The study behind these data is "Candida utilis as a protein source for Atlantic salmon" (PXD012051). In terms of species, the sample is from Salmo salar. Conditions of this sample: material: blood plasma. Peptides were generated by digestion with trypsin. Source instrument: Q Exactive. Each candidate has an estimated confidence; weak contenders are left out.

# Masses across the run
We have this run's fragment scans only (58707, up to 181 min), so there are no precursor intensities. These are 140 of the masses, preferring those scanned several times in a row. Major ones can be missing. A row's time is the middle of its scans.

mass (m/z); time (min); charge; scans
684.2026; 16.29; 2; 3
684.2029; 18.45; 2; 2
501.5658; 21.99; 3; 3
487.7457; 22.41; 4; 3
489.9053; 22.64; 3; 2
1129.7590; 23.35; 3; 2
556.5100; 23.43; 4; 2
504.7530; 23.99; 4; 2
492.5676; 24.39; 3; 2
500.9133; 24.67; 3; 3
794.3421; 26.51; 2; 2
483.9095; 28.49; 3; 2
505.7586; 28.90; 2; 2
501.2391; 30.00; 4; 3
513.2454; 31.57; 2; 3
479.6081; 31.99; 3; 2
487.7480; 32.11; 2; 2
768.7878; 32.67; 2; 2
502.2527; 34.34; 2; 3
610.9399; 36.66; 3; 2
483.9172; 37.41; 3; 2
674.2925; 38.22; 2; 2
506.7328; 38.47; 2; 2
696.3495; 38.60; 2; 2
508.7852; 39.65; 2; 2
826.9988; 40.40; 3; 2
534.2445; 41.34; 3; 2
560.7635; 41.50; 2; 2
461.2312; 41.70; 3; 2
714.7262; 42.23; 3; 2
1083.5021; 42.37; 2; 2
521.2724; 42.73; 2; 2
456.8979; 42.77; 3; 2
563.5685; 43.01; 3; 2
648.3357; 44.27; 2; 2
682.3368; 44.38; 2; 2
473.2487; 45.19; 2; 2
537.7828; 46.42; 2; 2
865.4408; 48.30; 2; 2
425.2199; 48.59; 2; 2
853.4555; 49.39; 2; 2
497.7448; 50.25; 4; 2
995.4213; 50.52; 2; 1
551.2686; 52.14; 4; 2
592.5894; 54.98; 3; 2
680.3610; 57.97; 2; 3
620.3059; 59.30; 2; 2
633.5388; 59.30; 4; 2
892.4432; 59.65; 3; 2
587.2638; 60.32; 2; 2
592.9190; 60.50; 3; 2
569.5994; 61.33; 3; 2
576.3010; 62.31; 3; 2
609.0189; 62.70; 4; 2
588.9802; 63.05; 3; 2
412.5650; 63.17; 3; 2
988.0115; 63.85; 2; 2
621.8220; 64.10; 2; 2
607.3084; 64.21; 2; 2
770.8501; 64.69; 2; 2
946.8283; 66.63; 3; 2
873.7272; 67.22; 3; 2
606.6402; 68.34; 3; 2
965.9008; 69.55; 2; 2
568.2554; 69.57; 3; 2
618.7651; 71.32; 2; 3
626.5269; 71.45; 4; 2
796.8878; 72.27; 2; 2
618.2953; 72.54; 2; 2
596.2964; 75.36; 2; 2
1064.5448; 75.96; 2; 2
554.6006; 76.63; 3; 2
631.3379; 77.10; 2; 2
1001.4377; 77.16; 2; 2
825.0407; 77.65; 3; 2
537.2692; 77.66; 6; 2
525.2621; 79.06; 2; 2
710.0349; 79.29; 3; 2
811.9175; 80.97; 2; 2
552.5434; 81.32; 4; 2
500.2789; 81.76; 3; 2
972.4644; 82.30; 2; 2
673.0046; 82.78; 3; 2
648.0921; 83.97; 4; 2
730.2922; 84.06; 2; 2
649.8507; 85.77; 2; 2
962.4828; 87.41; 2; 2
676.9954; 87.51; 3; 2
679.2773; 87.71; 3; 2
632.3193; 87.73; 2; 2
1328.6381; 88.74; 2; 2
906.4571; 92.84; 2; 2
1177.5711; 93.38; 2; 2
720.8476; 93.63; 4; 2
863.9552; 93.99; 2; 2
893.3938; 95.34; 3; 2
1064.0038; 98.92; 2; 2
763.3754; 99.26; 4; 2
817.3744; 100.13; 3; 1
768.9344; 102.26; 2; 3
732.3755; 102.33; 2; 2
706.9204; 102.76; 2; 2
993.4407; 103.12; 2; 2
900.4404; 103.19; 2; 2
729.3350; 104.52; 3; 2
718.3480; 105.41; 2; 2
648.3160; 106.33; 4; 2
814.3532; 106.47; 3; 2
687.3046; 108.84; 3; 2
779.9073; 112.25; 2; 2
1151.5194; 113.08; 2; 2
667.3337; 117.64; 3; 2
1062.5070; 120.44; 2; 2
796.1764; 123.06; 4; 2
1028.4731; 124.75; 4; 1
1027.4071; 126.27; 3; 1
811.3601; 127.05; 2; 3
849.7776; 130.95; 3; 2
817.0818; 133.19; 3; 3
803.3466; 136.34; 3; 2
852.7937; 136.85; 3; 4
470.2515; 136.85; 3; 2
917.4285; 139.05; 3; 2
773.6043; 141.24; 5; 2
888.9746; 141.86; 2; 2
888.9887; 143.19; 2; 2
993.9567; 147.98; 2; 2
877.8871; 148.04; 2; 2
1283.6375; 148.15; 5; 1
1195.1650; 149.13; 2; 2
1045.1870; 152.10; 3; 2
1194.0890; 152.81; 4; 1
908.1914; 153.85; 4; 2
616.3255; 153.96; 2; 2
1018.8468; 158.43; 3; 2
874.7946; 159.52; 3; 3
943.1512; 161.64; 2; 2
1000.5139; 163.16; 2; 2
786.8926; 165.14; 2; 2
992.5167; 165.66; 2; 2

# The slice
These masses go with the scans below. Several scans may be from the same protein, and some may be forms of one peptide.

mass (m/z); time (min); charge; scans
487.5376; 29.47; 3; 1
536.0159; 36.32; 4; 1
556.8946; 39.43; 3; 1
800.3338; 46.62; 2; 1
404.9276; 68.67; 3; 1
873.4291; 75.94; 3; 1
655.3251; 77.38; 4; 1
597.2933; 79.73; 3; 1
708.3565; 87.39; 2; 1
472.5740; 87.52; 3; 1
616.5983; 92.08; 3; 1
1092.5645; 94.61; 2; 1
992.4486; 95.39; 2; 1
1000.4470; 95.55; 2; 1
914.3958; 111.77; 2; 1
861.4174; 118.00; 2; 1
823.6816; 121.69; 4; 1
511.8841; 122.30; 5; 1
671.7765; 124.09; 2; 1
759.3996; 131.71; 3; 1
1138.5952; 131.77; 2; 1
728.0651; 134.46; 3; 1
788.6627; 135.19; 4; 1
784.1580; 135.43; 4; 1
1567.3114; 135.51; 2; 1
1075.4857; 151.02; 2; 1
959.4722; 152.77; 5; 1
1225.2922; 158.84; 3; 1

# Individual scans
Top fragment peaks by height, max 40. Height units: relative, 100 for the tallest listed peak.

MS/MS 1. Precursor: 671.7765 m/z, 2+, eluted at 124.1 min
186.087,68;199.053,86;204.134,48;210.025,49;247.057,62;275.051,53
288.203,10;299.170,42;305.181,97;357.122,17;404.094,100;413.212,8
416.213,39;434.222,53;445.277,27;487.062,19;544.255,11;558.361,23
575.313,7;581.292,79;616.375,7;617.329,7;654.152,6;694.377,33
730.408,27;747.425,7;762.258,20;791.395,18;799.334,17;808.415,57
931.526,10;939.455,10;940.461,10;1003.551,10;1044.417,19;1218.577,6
Fragment matches: y2 (204.13) | a2 (247.06) | b2 (275.05) | y3 (305.18) | b3 (404.09) | y4-H2O (416.21) | y4 (434.22) | y5 (581.29) | y6 (694.38) | b6 (762.26) | y7-NH3 (791.40) | y7 (808.42) | y8 (939.46) | y8 13C (940.46)
Putative IDs:
1. C(+39.99)MEMNLFETGK: 0.75
Source protein: Lectin (LOC106597314, A0A1S3QVR5), if the peptide is right

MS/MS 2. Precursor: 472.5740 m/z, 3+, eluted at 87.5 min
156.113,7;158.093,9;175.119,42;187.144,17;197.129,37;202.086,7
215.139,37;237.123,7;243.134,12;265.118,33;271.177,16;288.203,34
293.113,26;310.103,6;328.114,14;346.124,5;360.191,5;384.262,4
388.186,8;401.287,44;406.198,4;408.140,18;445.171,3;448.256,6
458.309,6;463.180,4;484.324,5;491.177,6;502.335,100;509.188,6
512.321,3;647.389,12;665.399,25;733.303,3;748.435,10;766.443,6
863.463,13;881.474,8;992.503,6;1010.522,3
Fragment matches: y1-NH3 (158.09) | y1 (175.12) | a2 (215.14) | int TY-CO (237.12) | b2 (243.13) | int TY (265.12) | y2-NH3 (271.18) | y2 (288.20) | int YE (293.11) | int EDT-H2O (328.11) | int EDT (346.12) | y3-NH3 (384.26) | b3-H2O (388.19) | y3 (401.29) | b3 (406.20) | int YED (408.14) | y4-H2O (484.32) | y4 (502.34) | int YEDT (509.19) | y5-H2O (647.39) | y5 (665.40) | b6-H2O (733.30) | y6-H2O (748.44) | y6 (766.44) | y7-H2O (863.46) | y7 (881.47) | y8-H2O (992.50) | y8 (1010.52)
Putative IDs:
1. EIYEDTYTLLR: 0.99
Source protein: Complement component C9 (c9, A0A1S3LT49)

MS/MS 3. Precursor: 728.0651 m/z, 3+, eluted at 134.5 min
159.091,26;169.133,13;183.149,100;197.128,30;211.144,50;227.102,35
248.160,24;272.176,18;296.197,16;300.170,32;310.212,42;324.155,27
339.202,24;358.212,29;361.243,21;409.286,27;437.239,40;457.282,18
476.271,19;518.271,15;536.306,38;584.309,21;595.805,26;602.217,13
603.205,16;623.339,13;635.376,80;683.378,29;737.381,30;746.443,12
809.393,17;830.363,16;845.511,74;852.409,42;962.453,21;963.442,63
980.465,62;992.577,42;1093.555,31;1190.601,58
Fragment matches: a2 (169.13) | int LP-CO (183.15) | b2 (197.13) | int LP (211.14) | int PE (227.10) | y2 (248.16) | b3 (296.20) | int PVL (310.21) | int PEP (324.16) | int PIQ (339.20) | int PLF (358.21) | y3 (361.24) | int LPEP (437.24) | y4 (476.27) | int PVLPE (536.31) | int PEPLF (584.31) | y10²⁺ (595.81) | y5 (623.34) | b6 (635.38) | y6 (737.38) | b8 (845.51) | y7 (852.41) | y8-H2O (962.45) | y8-NH3 (963.44) | y8 (980.47) | b9 (992.58) | y9 (1093.56) | y10 (1190.60)
Putative IDs:
1. VPVLPEPLFPIQDNFDLTK: 0.99
Source protein: Protein AMBP (LOC100136563, A0A1S3LTS1)

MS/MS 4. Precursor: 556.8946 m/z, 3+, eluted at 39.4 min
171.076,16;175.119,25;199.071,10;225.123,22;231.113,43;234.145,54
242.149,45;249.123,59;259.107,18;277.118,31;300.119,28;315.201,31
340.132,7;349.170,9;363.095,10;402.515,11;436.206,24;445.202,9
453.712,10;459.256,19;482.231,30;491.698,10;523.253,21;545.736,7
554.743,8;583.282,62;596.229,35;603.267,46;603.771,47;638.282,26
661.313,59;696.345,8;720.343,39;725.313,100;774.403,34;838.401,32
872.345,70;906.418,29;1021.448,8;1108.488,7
Fragment matches: y1 (175.12) | b2-H2O (199.07) | int PSD (300.12) | y7-NH3²⁺ (445.20) | y7²⁺ (453.71) | y4 (482.23) | y9-H2O²⁺ (545.74) | y9²⁺ (554.74) | y5 (583.28) | y10²⁺ (603.27) | y10²⁺ 13C (603.77) | y6 (720.34) | y7 (906.42) | y8 (1021.45) | y9 (1108.49)
Putative IDs:
1. ESSC(+57.02)PSDWHTYGSR: 0.99
Source protein: Ladderlectin (LOC106590962, A0ABM3EDF1)

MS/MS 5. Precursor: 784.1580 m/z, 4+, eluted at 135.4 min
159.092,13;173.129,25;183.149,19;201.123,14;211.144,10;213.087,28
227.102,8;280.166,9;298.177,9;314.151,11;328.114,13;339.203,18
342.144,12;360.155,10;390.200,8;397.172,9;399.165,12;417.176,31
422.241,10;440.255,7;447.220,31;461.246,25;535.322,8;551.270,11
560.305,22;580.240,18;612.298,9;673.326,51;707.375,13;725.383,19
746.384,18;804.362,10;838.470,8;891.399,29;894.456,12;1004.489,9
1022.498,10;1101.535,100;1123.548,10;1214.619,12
Fragment matches: a2 (173.13) | int PI-CO (183.15) | b2 (201.12) | int PI (211.14) | int PD (213.09) | int EP (227.10) | int PLS-H2O (280.17) | int PLS (298.18) | int PIQ (339.20) | y4 (461.25) | y10²⁺ (551.27) | b7 (612.30) | y6 (673.33) | b8-H2O (707.38) | b8 (725.38) | y7 (804.36) | b9 (838.47) | y8 (891.40) | y9 (1004.49) | y10 (1101.54) | y11 (1214.62)
Putative IDs:
1. TVGDAPALLSSEPEPIQTLIPLSMPDANTR: 0.90
Source protein: Complement component C9 (c9, A0A1S3LT49)

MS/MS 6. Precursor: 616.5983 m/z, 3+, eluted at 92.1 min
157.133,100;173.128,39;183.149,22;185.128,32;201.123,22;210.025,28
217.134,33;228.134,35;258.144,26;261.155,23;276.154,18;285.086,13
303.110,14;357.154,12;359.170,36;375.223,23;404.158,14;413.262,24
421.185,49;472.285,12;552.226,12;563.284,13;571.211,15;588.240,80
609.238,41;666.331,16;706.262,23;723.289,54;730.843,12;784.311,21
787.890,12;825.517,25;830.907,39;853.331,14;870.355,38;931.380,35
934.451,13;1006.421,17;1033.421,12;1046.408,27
Fragment matches: b2 (228.13) | y2 (261.16) | int NGM (303.11) | int NPF (359.17) | y3-NH3 (404.16) | y3 (421.19) | y4 (552.23) | int PFNND (588.24) | y6-NH3 (706.26) | y6 (723.29) | y7-NH3 (853.33) | y7 (870.36) | y8 (1033.42)
Putative IDs:
1. INPFNNDYFNGMC(+57.02)NK: 0.99
Source protein: Complement component C9 (c9, A0A1S3LT49)

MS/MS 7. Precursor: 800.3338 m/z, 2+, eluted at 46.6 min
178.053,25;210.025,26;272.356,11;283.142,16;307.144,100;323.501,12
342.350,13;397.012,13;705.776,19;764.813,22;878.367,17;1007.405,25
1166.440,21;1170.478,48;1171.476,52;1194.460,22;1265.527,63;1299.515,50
Fragment matches: b3-H2O (283.14) | y2 (307.14) | y11-NH3²⁺ (705.78) | y12²⁺ (764.81) | y7 (878.37) | y8 (1007.41) | y9 (1170.48) | y9 13C (1171.48) | b10 (1194.46) | y10 (1299.52)
Putative IDs:
1. ATQEYEAEYSVC(+57.02)K with a sodium ion in place of a proton (+21.982 Da); the site is not settled: 0.90
Source protein: Complement component C9 (c9, A0A1S3LT49)

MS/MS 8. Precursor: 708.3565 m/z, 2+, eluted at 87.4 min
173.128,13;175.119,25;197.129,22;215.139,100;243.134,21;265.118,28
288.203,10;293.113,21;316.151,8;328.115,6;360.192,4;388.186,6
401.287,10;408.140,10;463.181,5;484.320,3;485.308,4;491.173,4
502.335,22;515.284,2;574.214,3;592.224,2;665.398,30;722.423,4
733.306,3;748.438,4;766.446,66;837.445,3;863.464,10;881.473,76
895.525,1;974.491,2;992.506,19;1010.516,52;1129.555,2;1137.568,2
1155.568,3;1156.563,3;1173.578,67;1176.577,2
Same neutral mass as scan 2, in a different charge state and at about the same time. Shared peaks include scan 2's y1, y2, y3, y4, y5, y6, y7 and y8.
Fragment matches: y1 (175.12) | a2 (215.14) | b2 (243.13) | int TY (265.12) | y2 (288.20) | int YE (293.11) | b3-H2O (388.19) | y3 (401.29) | int YED (408.14) | y4-H2O (484.32) | y4-NH3 (485.31) | y4 (502.34) | y5 (665.40) | b6-H2O (733.31) | y6-H2O (748.44) | y6 (766.45) | y7-H2O (863.46) | y7 (881.47) | y8-H2O (992.51) | y8 (1010.52) | y9-H2O (1155.57) | y9-H2O 13C (1156.56) | y9 (1173.58)
Putative IDs:
1. EIYEDTYTLLR: 0.99
Source protein: Complement component C9 (c9, A0A1S3LT49)

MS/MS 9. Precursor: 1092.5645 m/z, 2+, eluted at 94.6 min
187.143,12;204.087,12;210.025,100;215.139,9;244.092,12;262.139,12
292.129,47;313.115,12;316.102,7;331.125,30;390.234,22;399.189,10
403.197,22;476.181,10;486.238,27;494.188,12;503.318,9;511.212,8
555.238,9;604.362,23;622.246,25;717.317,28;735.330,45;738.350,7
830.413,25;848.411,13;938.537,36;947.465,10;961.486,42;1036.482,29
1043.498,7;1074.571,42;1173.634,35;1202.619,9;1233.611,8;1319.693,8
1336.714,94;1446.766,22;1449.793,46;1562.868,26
Fragment matches: int TI-CO (187.14) | int TI (215.14) | int QD (244.09) | y2 (262.14) | int YQ (292.13) | b4-H2O (313.12) | b4 (331.13) | y3 (390.23) | b5-H2O (476.18) | b5 (494.19) | y4 (503.32) | y5 (604.36) | b6 (622.25) | b7-H2O (717.32) | b7 (735.33) | b8-H2O (830.41) | b8 (848.41) | y8 (961.49) | y9 (1074.57) | y10 (1173.63) | y11-NH3 (1319.69) | y11 (1336.71) | y12 (1449.79) | y13 (1562.87)
Putative IDs:
1. SGGEYQLIYVLNQDTIKDK: 0.99
Source protein: Complement component C9 (c9, A0A1S3LT49)

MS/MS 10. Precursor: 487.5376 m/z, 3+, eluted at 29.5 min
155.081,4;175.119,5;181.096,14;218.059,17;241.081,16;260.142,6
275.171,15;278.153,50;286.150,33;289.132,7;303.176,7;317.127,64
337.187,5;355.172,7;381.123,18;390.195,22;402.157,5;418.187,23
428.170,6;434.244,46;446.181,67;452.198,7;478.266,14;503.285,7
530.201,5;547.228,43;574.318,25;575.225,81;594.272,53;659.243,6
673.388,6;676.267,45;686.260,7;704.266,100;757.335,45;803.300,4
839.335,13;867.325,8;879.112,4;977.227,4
Fragment matches: int C(+57.02)G (218.06) | y2-H2O (260.14) | y2 (278.15) | b2 (286.15) | int C(+57.02)GV (317.13) | int YC(+57.02)G (381.12) | a3 (418.19) | b3-H2O (428.17) | y4 (434.24) | b3 (446.18) | a4 (547.23) | b4 (575.23) | y5 (594.27) | a5 (676.27) | b5-H2O (686.26) | b5 (704.27) | y6 (757.34) | a6 (839.34) | b6 (867.33)
Putative IDs:
1. REC(+57.02)EEYC(+57.02)GVMK: 0.99
Source protein: Protein AMBP (LOC100136563, A0A1S3LTS1)

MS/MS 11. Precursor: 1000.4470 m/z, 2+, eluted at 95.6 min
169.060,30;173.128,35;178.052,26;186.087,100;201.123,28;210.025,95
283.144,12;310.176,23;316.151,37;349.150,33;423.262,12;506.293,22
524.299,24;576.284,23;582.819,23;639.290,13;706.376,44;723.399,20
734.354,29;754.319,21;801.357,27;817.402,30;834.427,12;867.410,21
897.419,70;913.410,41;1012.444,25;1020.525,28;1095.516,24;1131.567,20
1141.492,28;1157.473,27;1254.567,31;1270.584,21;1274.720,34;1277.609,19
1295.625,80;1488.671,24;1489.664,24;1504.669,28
Fragment matches: no assignments
Putative IDs: no reliable match

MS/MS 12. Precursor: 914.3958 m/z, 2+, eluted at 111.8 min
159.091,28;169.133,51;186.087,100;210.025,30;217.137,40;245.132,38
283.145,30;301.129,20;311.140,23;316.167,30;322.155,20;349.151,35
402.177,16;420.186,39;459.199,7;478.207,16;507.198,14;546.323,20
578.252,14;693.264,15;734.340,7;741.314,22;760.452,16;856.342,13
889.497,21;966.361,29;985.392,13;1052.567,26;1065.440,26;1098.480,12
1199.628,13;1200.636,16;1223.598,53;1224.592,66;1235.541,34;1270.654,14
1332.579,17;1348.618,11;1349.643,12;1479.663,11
Fragment matches: b2 (186.09) | b3 (349.15) | y3-H2O (402.18) | y3 (420.19) | int YGTH (459.20) | b4-H2O (478.21) | y5 (578.25) | y6 (741.31) | y7 (856.34) | y8 (985.39) | y9 (1098.48) | y11 (1332.58) | y12 (1479.66)
Putative IDs:
1. GQYFSFLEDYGTHYT: 0.99
Source protein: Complement component C9 (c9, A0A1S3LT49)

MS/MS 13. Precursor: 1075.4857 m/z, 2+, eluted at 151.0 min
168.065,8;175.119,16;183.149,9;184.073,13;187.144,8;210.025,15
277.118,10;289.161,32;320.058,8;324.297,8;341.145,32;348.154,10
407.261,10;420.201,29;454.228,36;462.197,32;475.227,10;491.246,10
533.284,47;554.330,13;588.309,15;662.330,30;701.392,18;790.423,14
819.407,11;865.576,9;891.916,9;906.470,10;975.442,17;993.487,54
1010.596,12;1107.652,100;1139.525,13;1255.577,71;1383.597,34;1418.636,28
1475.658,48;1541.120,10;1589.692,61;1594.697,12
Fragment matches: y1 (175.12) | int FE (277.12) | y3 (289.16) | int FEA (348.15) | y4 (420.20) | b5 (462.20) | y5 (533.28) | y6 (662.33) | y9 (993.49) | y11 (1255.58) | y12 (1418.64) | y13 (1475.66) | y14 (1589.69)
Putative IDs:
1. GGFEAVNGYFDSMLELMGGR: 0.99
Source protein: Group XIIB secretory phospholipase A2-like protein (LOC106564939, A0A1S3L8Z4)

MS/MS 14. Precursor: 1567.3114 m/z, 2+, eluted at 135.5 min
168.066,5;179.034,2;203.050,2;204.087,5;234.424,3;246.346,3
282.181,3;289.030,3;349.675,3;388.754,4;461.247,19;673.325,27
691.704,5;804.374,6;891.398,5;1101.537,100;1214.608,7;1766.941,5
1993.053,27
Same neutral mass as scan 5, at another charge and at about the same time. Recurring here: scan 5's y4, y6, y7, y8, y10 and y11.
Fragment matches: int PAL (282.18) | y4 (461.25) | y6 (673.33) | y7 (804.37) | y8 (891.40) | y10 (1101.54) | y11 (1214.61) | y16 (1766.94) | y18 (1993.05)
Putative IDs:
1. TVGDAPALLSSEPEPIQTLIPLSMPDANTR: 0.90
Source protein: Complement component C9 (c9, A0A1S3LT49)

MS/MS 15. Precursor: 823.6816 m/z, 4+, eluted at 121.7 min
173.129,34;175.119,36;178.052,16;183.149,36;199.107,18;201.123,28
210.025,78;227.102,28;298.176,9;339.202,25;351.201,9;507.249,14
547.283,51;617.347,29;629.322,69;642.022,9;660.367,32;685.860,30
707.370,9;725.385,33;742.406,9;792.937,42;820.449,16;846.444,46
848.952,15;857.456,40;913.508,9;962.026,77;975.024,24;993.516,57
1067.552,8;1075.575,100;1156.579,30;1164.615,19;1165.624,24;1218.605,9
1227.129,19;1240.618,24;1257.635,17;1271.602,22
Fragment matches: a2 (173.13) | y1 (175.12) | b2 (201.12) | int PLS (298.18) | int PIQ (339.20) | y5 (617.35) | y11²⁺ (629.32) | y12²⁺ (685.86) | b8-H2O (707.37) | b8 (725.39) | y13²⁺ (742.41) | b9-H2O (820.45) | y16²⁺ (913.51) | y17²⁺ (962.03) | y11-NH3 (1240.62) | y11 (1257.64)
Putative IDs:
1. TVGDAPALLSSEPEPIQTLIPLSMPDANTRR with an M+2 precursor: 0.50
2. TVGDAPALLSSEPEPIQ(+0.98)TLIPLSMPDANTRR with an M+1 precursor: 0.35
Either deamidation, or the instrument picked a heavier isotope.
Source protein: Complement component C9 (c9, A0A1S3LT49)

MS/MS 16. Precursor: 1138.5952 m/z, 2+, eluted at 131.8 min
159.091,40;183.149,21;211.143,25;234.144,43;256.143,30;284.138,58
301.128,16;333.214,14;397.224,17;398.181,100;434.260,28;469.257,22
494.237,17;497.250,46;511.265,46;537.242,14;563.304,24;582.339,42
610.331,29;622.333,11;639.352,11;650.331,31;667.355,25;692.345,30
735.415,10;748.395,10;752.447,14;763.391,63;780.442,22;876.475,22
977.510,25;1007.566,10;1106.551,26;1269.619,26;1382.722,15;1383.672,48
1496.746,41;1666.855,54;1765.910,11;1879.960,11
Fragment matches: imm. W (159.09) | a2 (183.15) | b2 (211.14) | y2 (234.14) | int PW-CO (256.14) | int PW (284.14) | int WN (301.13) | y3 (333.21) | b3 (397.22) | int PWN (398.18) | y4 (434.26) | b4-NH3 (494.24) | int PWNV (497.25) | b4 (511.27) | y5 (563.30) | a5 (582.34) | b5 (610.33) | b6-NH3 (650.33) | b6 (667.36) | y6 (692.35) | a7 (752.45) | y7 (763.39) | b7 (780.44) | y8 (876.48) | y9 (977.51) | b9 (1007.57) | y10 (1106.55) | y11 (1269.62) | b12-H2O (1382.72) | y12 (1383.67) | y13 (1496.75) | y15 (1666.86) | y16 (1765.91) | y17 (1879.96)
Putative IDs:
1. LPWNVGLLNYETIAEETVSK: 0.99
Source protein: Complement component C9 (c9, A0A1S3LT49)

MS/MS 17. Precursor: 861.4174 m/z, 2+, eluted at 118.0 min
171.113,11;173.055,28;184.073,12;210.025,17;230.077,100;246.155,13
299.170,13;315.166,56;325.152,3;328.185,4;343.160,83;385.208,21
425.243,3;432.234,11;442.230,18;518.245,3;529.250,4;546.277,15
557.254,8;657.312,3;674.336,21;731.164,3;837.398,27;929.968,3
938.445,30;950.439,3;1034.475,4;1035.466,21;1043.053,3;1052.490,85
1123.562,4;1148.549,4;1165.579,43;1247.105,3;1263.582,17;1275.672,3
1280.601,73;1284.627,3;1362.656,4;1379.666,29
Fragment matches: int GL (171.11) | b1 (173.06) | b2 (230.08) | y2 (246.16) | a3 (315.17) | b3-H2O (325.15) | int LVD (328.19) | b3 (343.16) | int GLVD (385.21) | y3 (432.23) | b4 (442.23) | y4-NH3 (529.25) | y4 (546.28) | b5 (557.25) | y5-NH3 (657.31) | y5 (674.34) | y6 (837.40) | y7 (938.45) | y8-H2O (1034.48) | y8-NH3 (1035.47) | y8 (1052.49) | y9-NH3 (1148.55) | y9 (1165.58) | y10-NH3 (1263.58) | y10 (1280.60) | y11 (1379.67)
Putative IDs:
1. (+43.01)-EGLVDINTYQNWAR: 0.90
Source protein: Complement component C9 (c9, A0A1S3LT49)

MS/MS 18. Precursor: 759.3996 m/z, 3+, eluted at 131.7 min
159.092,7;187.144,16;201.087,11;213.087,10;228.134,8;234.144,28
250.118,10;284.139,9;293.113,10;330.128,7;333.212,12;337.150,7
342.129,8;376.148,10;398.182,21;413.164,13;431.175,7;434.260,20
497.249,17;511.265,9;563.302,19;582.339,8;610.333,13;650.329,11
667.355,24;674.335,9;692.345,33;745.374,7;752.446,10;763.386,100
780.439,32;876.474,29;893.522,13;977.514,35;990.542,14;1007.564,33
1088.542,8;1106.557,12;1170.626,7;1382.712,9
Same neutral mass as scan 16, at another charge and at about the same time. Recurring here: scan 16's y3, y4, y5, y6, y7, y8, y9 and y10.
Fragment matches: imm. W (159.09) | int AE (201.09) | int LN (228.13) | y2 (234.14) | int PW (284.14) | int YE (293.11) | int AEE (330.13) | y3 (333.21) | int PWN (398.18) | int AEET (431.18) | y4 (434.26) | int PWNV (497.25) | b4 (511.27) | y5 (563.30) | a5 (582.34) | b5 (610.33) | b6-NH3 (650.33) | b6 (667.36) | y6-H2O (674.34) | y6 (692.35) | y7-H2O (745.37) | a7 (752.45) | y7 (763.39) | b7 (780.44) | y8 (876.47) | b8 (893.52) | y9 (977.51) | b9-NH3 (990.54) | b9 (1007.56) | y10-H2O (1088.54) | y10 (1106.56) | b10 (1170.63) | b12-H2O (1382.71)
Putative IDs:
1. LPWNVGLLNYETIAEETVSK: 0.99
Source protein: Complement component C9 (c9, A0A1S3LT49)

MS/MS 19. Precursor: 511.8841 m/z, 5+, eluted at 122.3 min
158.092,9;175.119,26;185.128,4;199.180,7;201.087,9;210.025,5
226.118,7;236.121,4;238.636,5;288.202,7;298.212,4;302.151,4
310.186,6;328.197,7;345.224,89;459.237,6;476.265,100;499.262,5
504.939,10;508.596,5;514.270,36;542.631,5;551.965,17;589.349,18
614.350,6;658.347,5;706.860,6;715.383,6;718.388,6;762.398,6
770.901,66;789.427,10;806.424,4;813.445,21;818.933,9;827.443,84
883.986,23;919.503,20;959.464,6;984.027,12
Fragment matches: y1-NH3 (158.09) | y1 (175.12) | b4²⁺ (238.64) | y2 (288.20) | b4-NH3 (459.24) | b4 (476.27) | b5 (589.35) | b13²⁺ (789.43) | y16²⁺ (984.03)
Putative IDs:
1. (+26.02)-VHVNLLLMEARM(+15.99)QAELLYTLR: 0.15
2. (+26.02)-VHVNLLLM(+15.99)EARMQAELLYTLR: 0.15
Localization is not certain.
Source protein: Sestrin-3 isoform X1 (LOC106603373, A0ABM3EPM7), if the peptide is right

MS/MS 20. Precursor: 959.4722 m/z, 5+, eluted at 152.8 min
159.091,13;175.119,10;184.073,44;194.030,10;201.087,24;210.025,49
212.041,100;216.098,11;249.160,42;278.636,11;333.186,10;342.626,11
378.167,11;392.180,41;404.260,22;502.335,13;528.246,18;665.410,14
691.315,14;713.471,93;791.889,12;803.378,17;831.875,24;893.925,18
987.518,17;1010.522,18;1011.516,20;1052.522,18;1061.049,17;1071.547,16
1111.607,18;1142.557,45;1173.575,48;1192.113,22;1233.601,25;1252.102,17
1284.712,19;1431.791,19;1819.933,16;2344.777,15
Fragment matches: imm. W (159.09) | y1 (175.12) | b2 (216.10) | y4 (502.34) | y5 (665.41) | b15²⁺ (893.93) | y8 (1010.52) | y8 13C (1011.52) | y18-H2O²⁺ (1071.55) | y9 (1173.58) | y21²⁺ (1252.10)
Putative IDs:
1. NTNNNEYNRLPWNVGLLNYETIAEETVSKEIYEDTYTLLR with an M+1 precursor: 0.35
2. NTNNNEYNRLPWNVGLLN(+0.98)YETIAEETVSKEIYEDTYTLLR: 0.10
Either deamidation, or the instrument picked a heavier isotope.
Source protein: Complement component C9 (c9, A0A1S3LT49), if the peptide is right

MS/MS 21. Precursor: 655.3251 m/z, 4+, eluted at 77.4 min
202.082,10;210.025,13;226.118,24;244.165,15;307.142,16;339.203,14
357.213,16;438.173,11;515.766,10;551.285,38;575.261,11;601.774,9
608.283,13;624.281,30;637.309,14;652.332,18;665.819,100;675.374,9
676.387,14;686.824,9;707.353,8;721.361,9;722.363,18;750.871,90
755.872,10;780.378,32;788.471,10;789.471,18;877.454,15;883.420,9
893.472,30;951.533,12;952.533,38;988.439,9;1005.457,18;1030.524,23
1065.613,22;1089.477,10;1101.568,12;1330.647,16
Fragment matches: y2 (307.14) | b4-H2O (339.20) | b4 (357.21) | y8²⁺ (515.77) | y9²⁺ (551.29) | y5 (624.28) | y11²⁺ (637.31) | y12²⁺ (665.82) | y13²⁺ (722.36) | y14²⁺ (750.87) | y6 (780.38) | y7 (893.47) | b10-NH3 (988.44) | b10 (1005.46) | y8 (1030.52) | y9 (1101.57)
Putative IDs:
1. VGISGNFDTNIGIGGDAHIRPGYC(+57.02)K: 0.99
Source protein: Complement component C9 (c9, A0A1S3LT49)

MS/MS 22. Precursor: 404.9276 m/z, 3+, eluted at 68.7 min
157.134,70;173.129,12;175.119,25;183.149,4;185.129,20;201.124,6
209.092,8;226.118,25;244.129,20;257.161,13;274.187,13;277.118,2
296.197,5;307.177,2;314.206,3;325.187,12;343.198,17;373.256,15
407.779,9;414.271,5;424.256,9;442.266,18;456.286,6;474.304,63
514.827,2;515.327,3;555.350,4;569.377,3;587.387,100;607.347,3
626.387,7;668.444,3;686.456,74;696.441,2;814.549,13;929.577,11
Fragment matches: a2 (157.13) | int TV-CO (173.13) | y1 (175.12) | b2 (185.13) | int TV (201.12) | int DK (244.13) | y2-NH3 (257.16) | y2 (274.19) | int VIT-H2O (296.20) | int VIT (314.21) | int VDK (343.20) | y3 (373.26) | y7²⁺ (407.78) | int VDKV (442.27) | y4 (474.30) | y9²⁺ (514.83) | y9²⁺ 13C (515.33) | y5-H2O (569.38) | y5 (587.39) | b6 (626.39) | y6-H2O (668.44) | y6 (686.46) | y7 (814.55) | y8 (929.58)
Putative IDs:
1. ALVDKVITVVR: 0.99
Source protein: Complement component C9 (c9, A0A1S3LT49)

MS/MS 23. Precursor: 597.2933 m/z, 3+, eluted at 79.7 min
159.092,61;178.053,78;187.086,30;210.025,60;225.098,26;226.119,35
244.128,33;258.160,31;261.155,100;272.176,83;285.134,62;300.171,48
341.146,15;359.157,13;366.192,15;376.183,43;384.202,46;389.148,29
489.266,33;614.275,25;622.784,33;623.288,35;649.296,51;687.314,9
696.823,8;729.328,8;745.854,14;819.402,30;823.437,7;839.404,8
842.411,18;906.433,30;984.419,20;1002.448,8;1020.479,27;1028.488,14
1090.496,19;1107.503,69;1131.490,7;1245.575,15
Fragment matches: imm. W (159.09) | int HS (225.10) | y2-NH3 (244.13) | y2 (261.16) | a2 (272.18) | int FH (285.13) | b2 (300.17) | y3-NH3 (359.16) | y3 (376.18) | int VFH (384.20) | int C(+57.02)LD (389.15) | y4 (489.27) | y11-NH3²⁺ (614.28) | y11²⁺ (622.78) | y11²⁺ 13C (623.29) | y5 (649.30) | y12-H2O²⁺ (687.31) | y13²⁺ (745.85) | y7 (819.40) | y8 (906.43) | y9 (1020.48) | b9 (1028.49) | y10 (1107.50)
Putative IDs:
1. IWVFHSNSGLC(+57.02)LDNK: 0.99
Source protein: Protein AMBP (LOC100136563, A0A1S3LTS1)

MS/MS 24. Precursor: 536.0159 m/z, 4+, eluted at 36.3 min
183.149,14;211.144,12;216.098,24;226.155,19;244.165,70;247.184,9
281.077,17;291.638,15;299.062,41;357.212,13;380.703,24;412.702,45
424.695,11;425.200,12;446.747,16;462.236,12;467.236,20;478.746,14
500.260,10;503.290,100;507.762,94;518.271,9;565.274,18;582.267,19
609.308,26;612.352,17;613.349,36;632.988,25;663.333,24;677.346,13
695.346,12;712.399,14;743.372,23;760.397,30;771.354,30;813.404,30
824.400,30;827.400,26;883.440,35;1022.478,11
Fragment matches: a2 (216.10) | y2-H2O (226.16) | y2 (244.17) | y9²⁺ (507.76) | y10²⁺ (565.27) | y16³⁺ (609.31) | y17³⁺ (632.99) | y12²⁺ (663.33)
Putative IDs:
1. NEAAC(+57.02)RLPVDARPC(+57.02)TGQPK with an M+1 precursor: 0.90
Source protein: Protein AMBP (LOC100136563, A0A1S3LTS1)

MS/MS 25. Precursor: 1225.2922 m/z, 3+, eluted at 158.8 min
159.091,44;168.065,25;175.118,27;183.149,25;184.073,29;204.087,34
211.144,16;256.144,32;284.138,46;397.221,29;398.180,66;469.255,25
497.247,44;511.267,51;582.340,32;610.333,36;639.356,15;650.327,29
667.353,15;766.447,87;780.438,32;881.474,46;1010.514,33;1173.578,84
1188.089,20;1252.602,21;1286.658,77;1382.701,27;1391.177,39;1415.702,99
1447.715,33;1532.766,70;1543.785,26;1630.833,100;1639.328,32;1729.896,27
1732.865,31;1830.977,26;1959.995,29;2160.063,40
Compared with scan 18, the neutral mass is about 1397.68 Da heavier. The peaks in common include scan 18's b4, b5, b6 and b7.
Fragment matches: imm. W (159.09) | y1 (175.12) | a2 (183.15) | b2 (211.14) | int PW-CO (256.14) | int PW (284.14) | b3 (397.22) | int PWN (398.18) | y8-NH3²⁺ (497.25) | b4 (511.27) | a5 (582.34) | b5 (610.33) | a6 (639.36) | b6-NH3 (650.33) | b6 (667.35) | y6 (766.45) | b7 (780.44) | y7 (881.47) | y8 (1010.51) | y9 (1173.58) | y10 (1286.66) | y23²⁺ (1391.18) | y11 (1415.70) | y24²⁺ (1447.72) | y26²⁺ (1532.77) | y12 (1543.79) | y13 (1630.83) | y28²⁺ (1639.33) | y14 (1729.90) | y16 (1960.00) | y18 (2160.06)
Putative IDs:
1. LPWNVGLLN(+0.98)YETIAEETVSKEIYEDTYTLLR: 0.55
Source protein: Complement component C9 (c9, A0A1S3LT49), if the peptide is right

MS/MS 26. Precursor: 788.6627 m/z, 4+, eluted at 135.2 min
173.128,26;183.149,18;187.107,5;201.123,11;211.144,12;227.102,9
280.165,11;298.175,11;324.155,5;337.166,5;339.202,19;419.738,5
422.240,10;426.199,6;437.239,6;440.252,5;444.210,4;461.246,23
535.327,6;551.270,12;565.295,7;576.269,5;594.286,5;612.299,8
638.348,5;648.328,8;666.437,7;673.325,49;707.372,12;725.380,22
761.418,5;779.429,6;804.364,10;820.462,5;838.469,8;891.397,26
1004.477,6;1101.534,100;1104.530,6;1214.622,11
Fragment matches: a2 (173.13) | int PI-CO (183.15) | b2 (201.12) | int PI (211.14) | int EP (227.10) | int PLS-H2O (280.17) | int PLS (298.18) | y6²⁺ (337.17) | int PIQ (339.20) | b5-H2O (426.20) | int PIQT (440.25) | b5 (444.21) | y4 (461.25) | y10²⁺ (551.27) | y5 (576.27) | b7-H2O (594.29) | b7 (612.30) | y6 (673.33) | b8-H2O (707.37) | b8 (725.38) | y7 (804.36) | b9-H2O (820.46) | b9 (838.47) | y8 (891.40) | y9 (1004.48) | y10 (1101.53) | y11 (1214.62)
Putative IDs:
1. TVGDAPALLSSEP(+15.99)EPIQTLIPLSMPDANTR with an M+2 precursor: 0.45
2. TVGDAPALLSSEPEP(+15.99)IQTLIPLSMPDANTR with an M+2 precursor: 0.45
Localization is not certain.
Source protein: Complement component C9 (c9, A0A1S3LT49)

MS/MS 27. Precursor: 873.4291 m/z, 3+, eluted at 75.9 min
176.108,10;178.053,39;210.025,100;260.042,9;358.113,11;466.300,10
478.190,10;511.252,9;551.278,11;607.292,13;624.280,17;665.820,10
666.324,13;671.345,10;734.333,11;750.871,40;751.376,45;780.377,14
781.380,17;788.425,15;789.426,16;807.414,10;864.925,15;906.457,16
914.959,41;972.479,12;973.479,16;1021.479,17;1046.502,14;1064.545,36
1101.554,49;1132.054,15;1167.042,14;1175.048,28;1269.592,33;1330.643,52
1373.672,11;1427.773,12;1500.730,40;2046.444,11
The same neutral mass as scan 21, in a different charge state. Recurring here: scan 21's y5, y6, y9, y9²⁺, y12²⁺ and y14²⁺.
Fragment matches: int NFDT (478.19) | b6-NH3 (511.25) | y9²⁺ (551.28) | y5 (624.28) | y12²⁺ (665.82) | y12²⁺ 13C (666.32) | y14²⁺ (750.87) | y14²⁺ 13C (751.38) | y6 (780.38) | y15²⁺ (807.41) | y17-NH3²⁺ (906.46) | y17²⁺ (914.96) | y18²⁺ (972.48) | y9 (1101.55) | y22²⁺ (1175.05) | y12 (1330.64) | y14 (1500.73)
Putative IDs:
1. VGISGNFDTNIGIGGDAHIRPGYC(+57.02)K: 0.90
Source protein: Complement component C9 (c9, A0A1S3LT49)

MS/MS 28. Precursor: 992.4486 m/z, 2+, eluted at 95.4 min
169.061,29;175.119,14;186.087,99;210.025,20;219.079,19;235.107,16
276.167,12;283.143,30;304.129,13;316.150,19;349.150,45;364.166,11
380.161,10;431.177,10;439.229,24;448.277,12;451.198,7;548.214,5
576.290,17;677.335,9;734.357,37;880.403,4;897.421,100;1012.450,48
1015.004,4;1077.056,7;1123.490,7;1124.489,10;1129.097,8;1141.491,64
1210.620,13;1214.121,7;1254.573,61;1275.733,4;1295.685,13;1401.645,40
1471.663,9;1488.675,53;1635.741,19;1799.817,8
Relative to scan 12, this peptide measures about 156.11 Da heavier. Shared peaks include that scan's b2 and b3. Shifted by that mass: that scan's y3 to 576.29 (y4 here), y5 to 734.36 (y6 here), y6 to 897.42 (y7 here), y7 to 1012.45 (y8 here), y8 to 1141.49 (y9 here).
Fragment matches: b2-NH3 (169.06) | y1 (175.12) | b2 (186.09) | int FS (235.11) | y2 (276.17) | b3 (349.15) | y3 (439.23) | y4 (576.29) | y5 (677.34) | y6 (734.36) | y7-NH3 (880.40) | y7 (897.42) | y8 (1012.45) | y9-H2O (1123.49) | y9-H2O 13C (1124.49) | y9 (1141.49) | y10 (1254.57) | y11 (1401.65) | y12 (1488.68) | y13 (1635.74)
Putative IDs:
1. GQYFSFLEDYGTHYTR: 0.99
Source protein: Complement component C9 (c9, A0A1S3LT49)

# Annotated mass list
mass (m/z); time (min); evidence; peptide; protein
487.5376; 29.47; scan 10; REC(+57.02)EEYC(+57.02)GVMK; Protein AMBP (A0A1S3LTS1)
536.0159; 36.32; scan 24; NEAAC(+57.02)RLPVDARPC(+57.02)TGQPK with an M+1 precursor; Protein AMBP (A0A1S3LTS1)
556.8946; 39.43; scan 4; ESSC(+57.02)PSDWHTYGSR; Ladderlectin (A0ABM3EDF1)
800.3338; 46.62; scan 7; ATQEYEAEYSVC(+57.02)K and a sodium ion in place of a proton (+21.982 Da), position not fixed by the fragments; Complement component C9 (A0A1S3LT49)
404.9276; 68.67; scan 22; ALVDKVITVVR; Complement component C9 (A0A1S3LT49)
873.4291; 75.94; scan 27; VGISGNFDTNIGIGGDAHIRPGYC(+57.02)K; Complement component C9 (A0A1S3LT49)
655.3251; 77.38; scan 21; VGISGNFDTNIGIGGDAHIRPGYC(+57.02)K; Complement component C9 (A0A1S3LT49)
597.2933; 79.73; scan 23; IWVFHSNSGLC(+57.02)LDNK; Protein AMBP (A0A1S3LTS1)
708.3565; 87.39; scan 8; EIYEDTYTLLR; Complement component C9 (A0A1S3LT49)
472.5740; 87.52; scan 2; EIYEDTYTLLR; Complement component C9 (A0A1S3LT49)
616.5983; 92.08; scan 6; INPFNNDYFNGMC(+57.02)NK; Complement component C9 (A0A1S3LT49)
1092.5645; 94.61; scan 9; SGGEYQLIYVLNQDTIKDK; Complement component C9 (A0A1S3LT49)
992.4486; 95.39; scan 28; GQYFSFLEDYGTHYTR; Complement component C9 (A0A1S3LT49)
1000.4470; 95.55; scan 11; unlabelled; -
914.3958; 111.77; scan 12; GQYFSFLEDYGTHYT; Complement component C9 (A0A1S3LT49)
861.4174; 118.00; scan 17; (+43.01)-EGLVDINTYQNWAR; Complement component C9 (A0A1S3LT49)
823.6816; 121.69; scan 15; TVGDAPALLSSEPEPIQTLIPLSMPDANTRR with an M+2 precursor (uncertain); Complement component C9 (A0A1S3LT49)
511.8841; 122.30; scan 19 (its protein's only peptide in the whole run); (+26.02)-VHVNLLLMEARM(+15.99)QAELLYTLR (only a guess); Sestrin-3 isoform X1 (A0ABM3EPM7), if the peptide is right (rests on one peptide)
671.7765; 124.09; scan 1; C(+39.99)MEMNLFETGK (uncertain); Lectin (A0A1S3QVR5), if the peptide is right
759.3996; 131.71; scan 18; LPWNVGLLNYETIAEETVSK; Complement component C9 (A0A1S3LT49)
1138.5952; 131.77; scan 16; LPWNVGLLNYETIAEETVSK; Complement component C9 (A0A1S3LT49)
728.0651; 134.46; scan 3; VPVLPEPLFPIQDNFDLTK; Protein AMBP (A0A1S3LTS1)
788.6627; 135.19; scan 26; TVGDAPALLSSEP(+15.99)EPIQTLIPLSMPDANTR with an M+2 precursor (site uncertain); Complement component C9 (A0A1S3LT49)
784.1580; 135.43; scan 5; TVGDAPALLSSEPEPIQTLIPLSMPDANTR; Complement component C9 (A0A1S3LT49)
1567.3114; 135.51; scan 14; TVGDAPALLSSEPEPIQTLIPLSMPDANTR; Complement component C9 (A0A1S3LT49)
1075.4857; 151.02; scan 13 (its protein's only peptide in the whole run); GGFEAVNGYFDSMLELMGGR; Group XIIB secretory phospholipase A2-like protein (A0A1S3L8Z4) (rests on one peptide)
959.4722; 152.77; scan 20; NTNNNEYNRLPWNVGLLNYETIAEETVSKEIYEDTYTLLR with an M+1 precursor (only a guess); Complement component C9 (A0A1S3LT49), if the peptide is right
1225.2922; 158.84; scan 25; LPWNVGLLN(+0.98)YETIAEETVSKEIYEDTYTLLR (uncertain); Complement component C9 (A0A1S3LT49), if the peptide is right

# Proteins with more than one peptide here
- Scans 2, 5, 6, 7, 8, 9, 12, 14, 15, 16, 17, 18, 21, 22, 26, 27 and 28: 12 peptides of Complement component C9 (c9, A0A1S3LT49). These scans cover residues 174-188, 200-230, 331-346, 350-368, 381-405, 419-429, 446-490 and 496-508 of its 602 residues. Scans 20 and 25 may belong here too.
- Scans 3, 10, 23 and 24: 4 peptides of Protein AMBP (LOC100136563, A0A1S3LTS1). These scans cover residues 20-38, 287-320 and 335-345 of its 356 residues.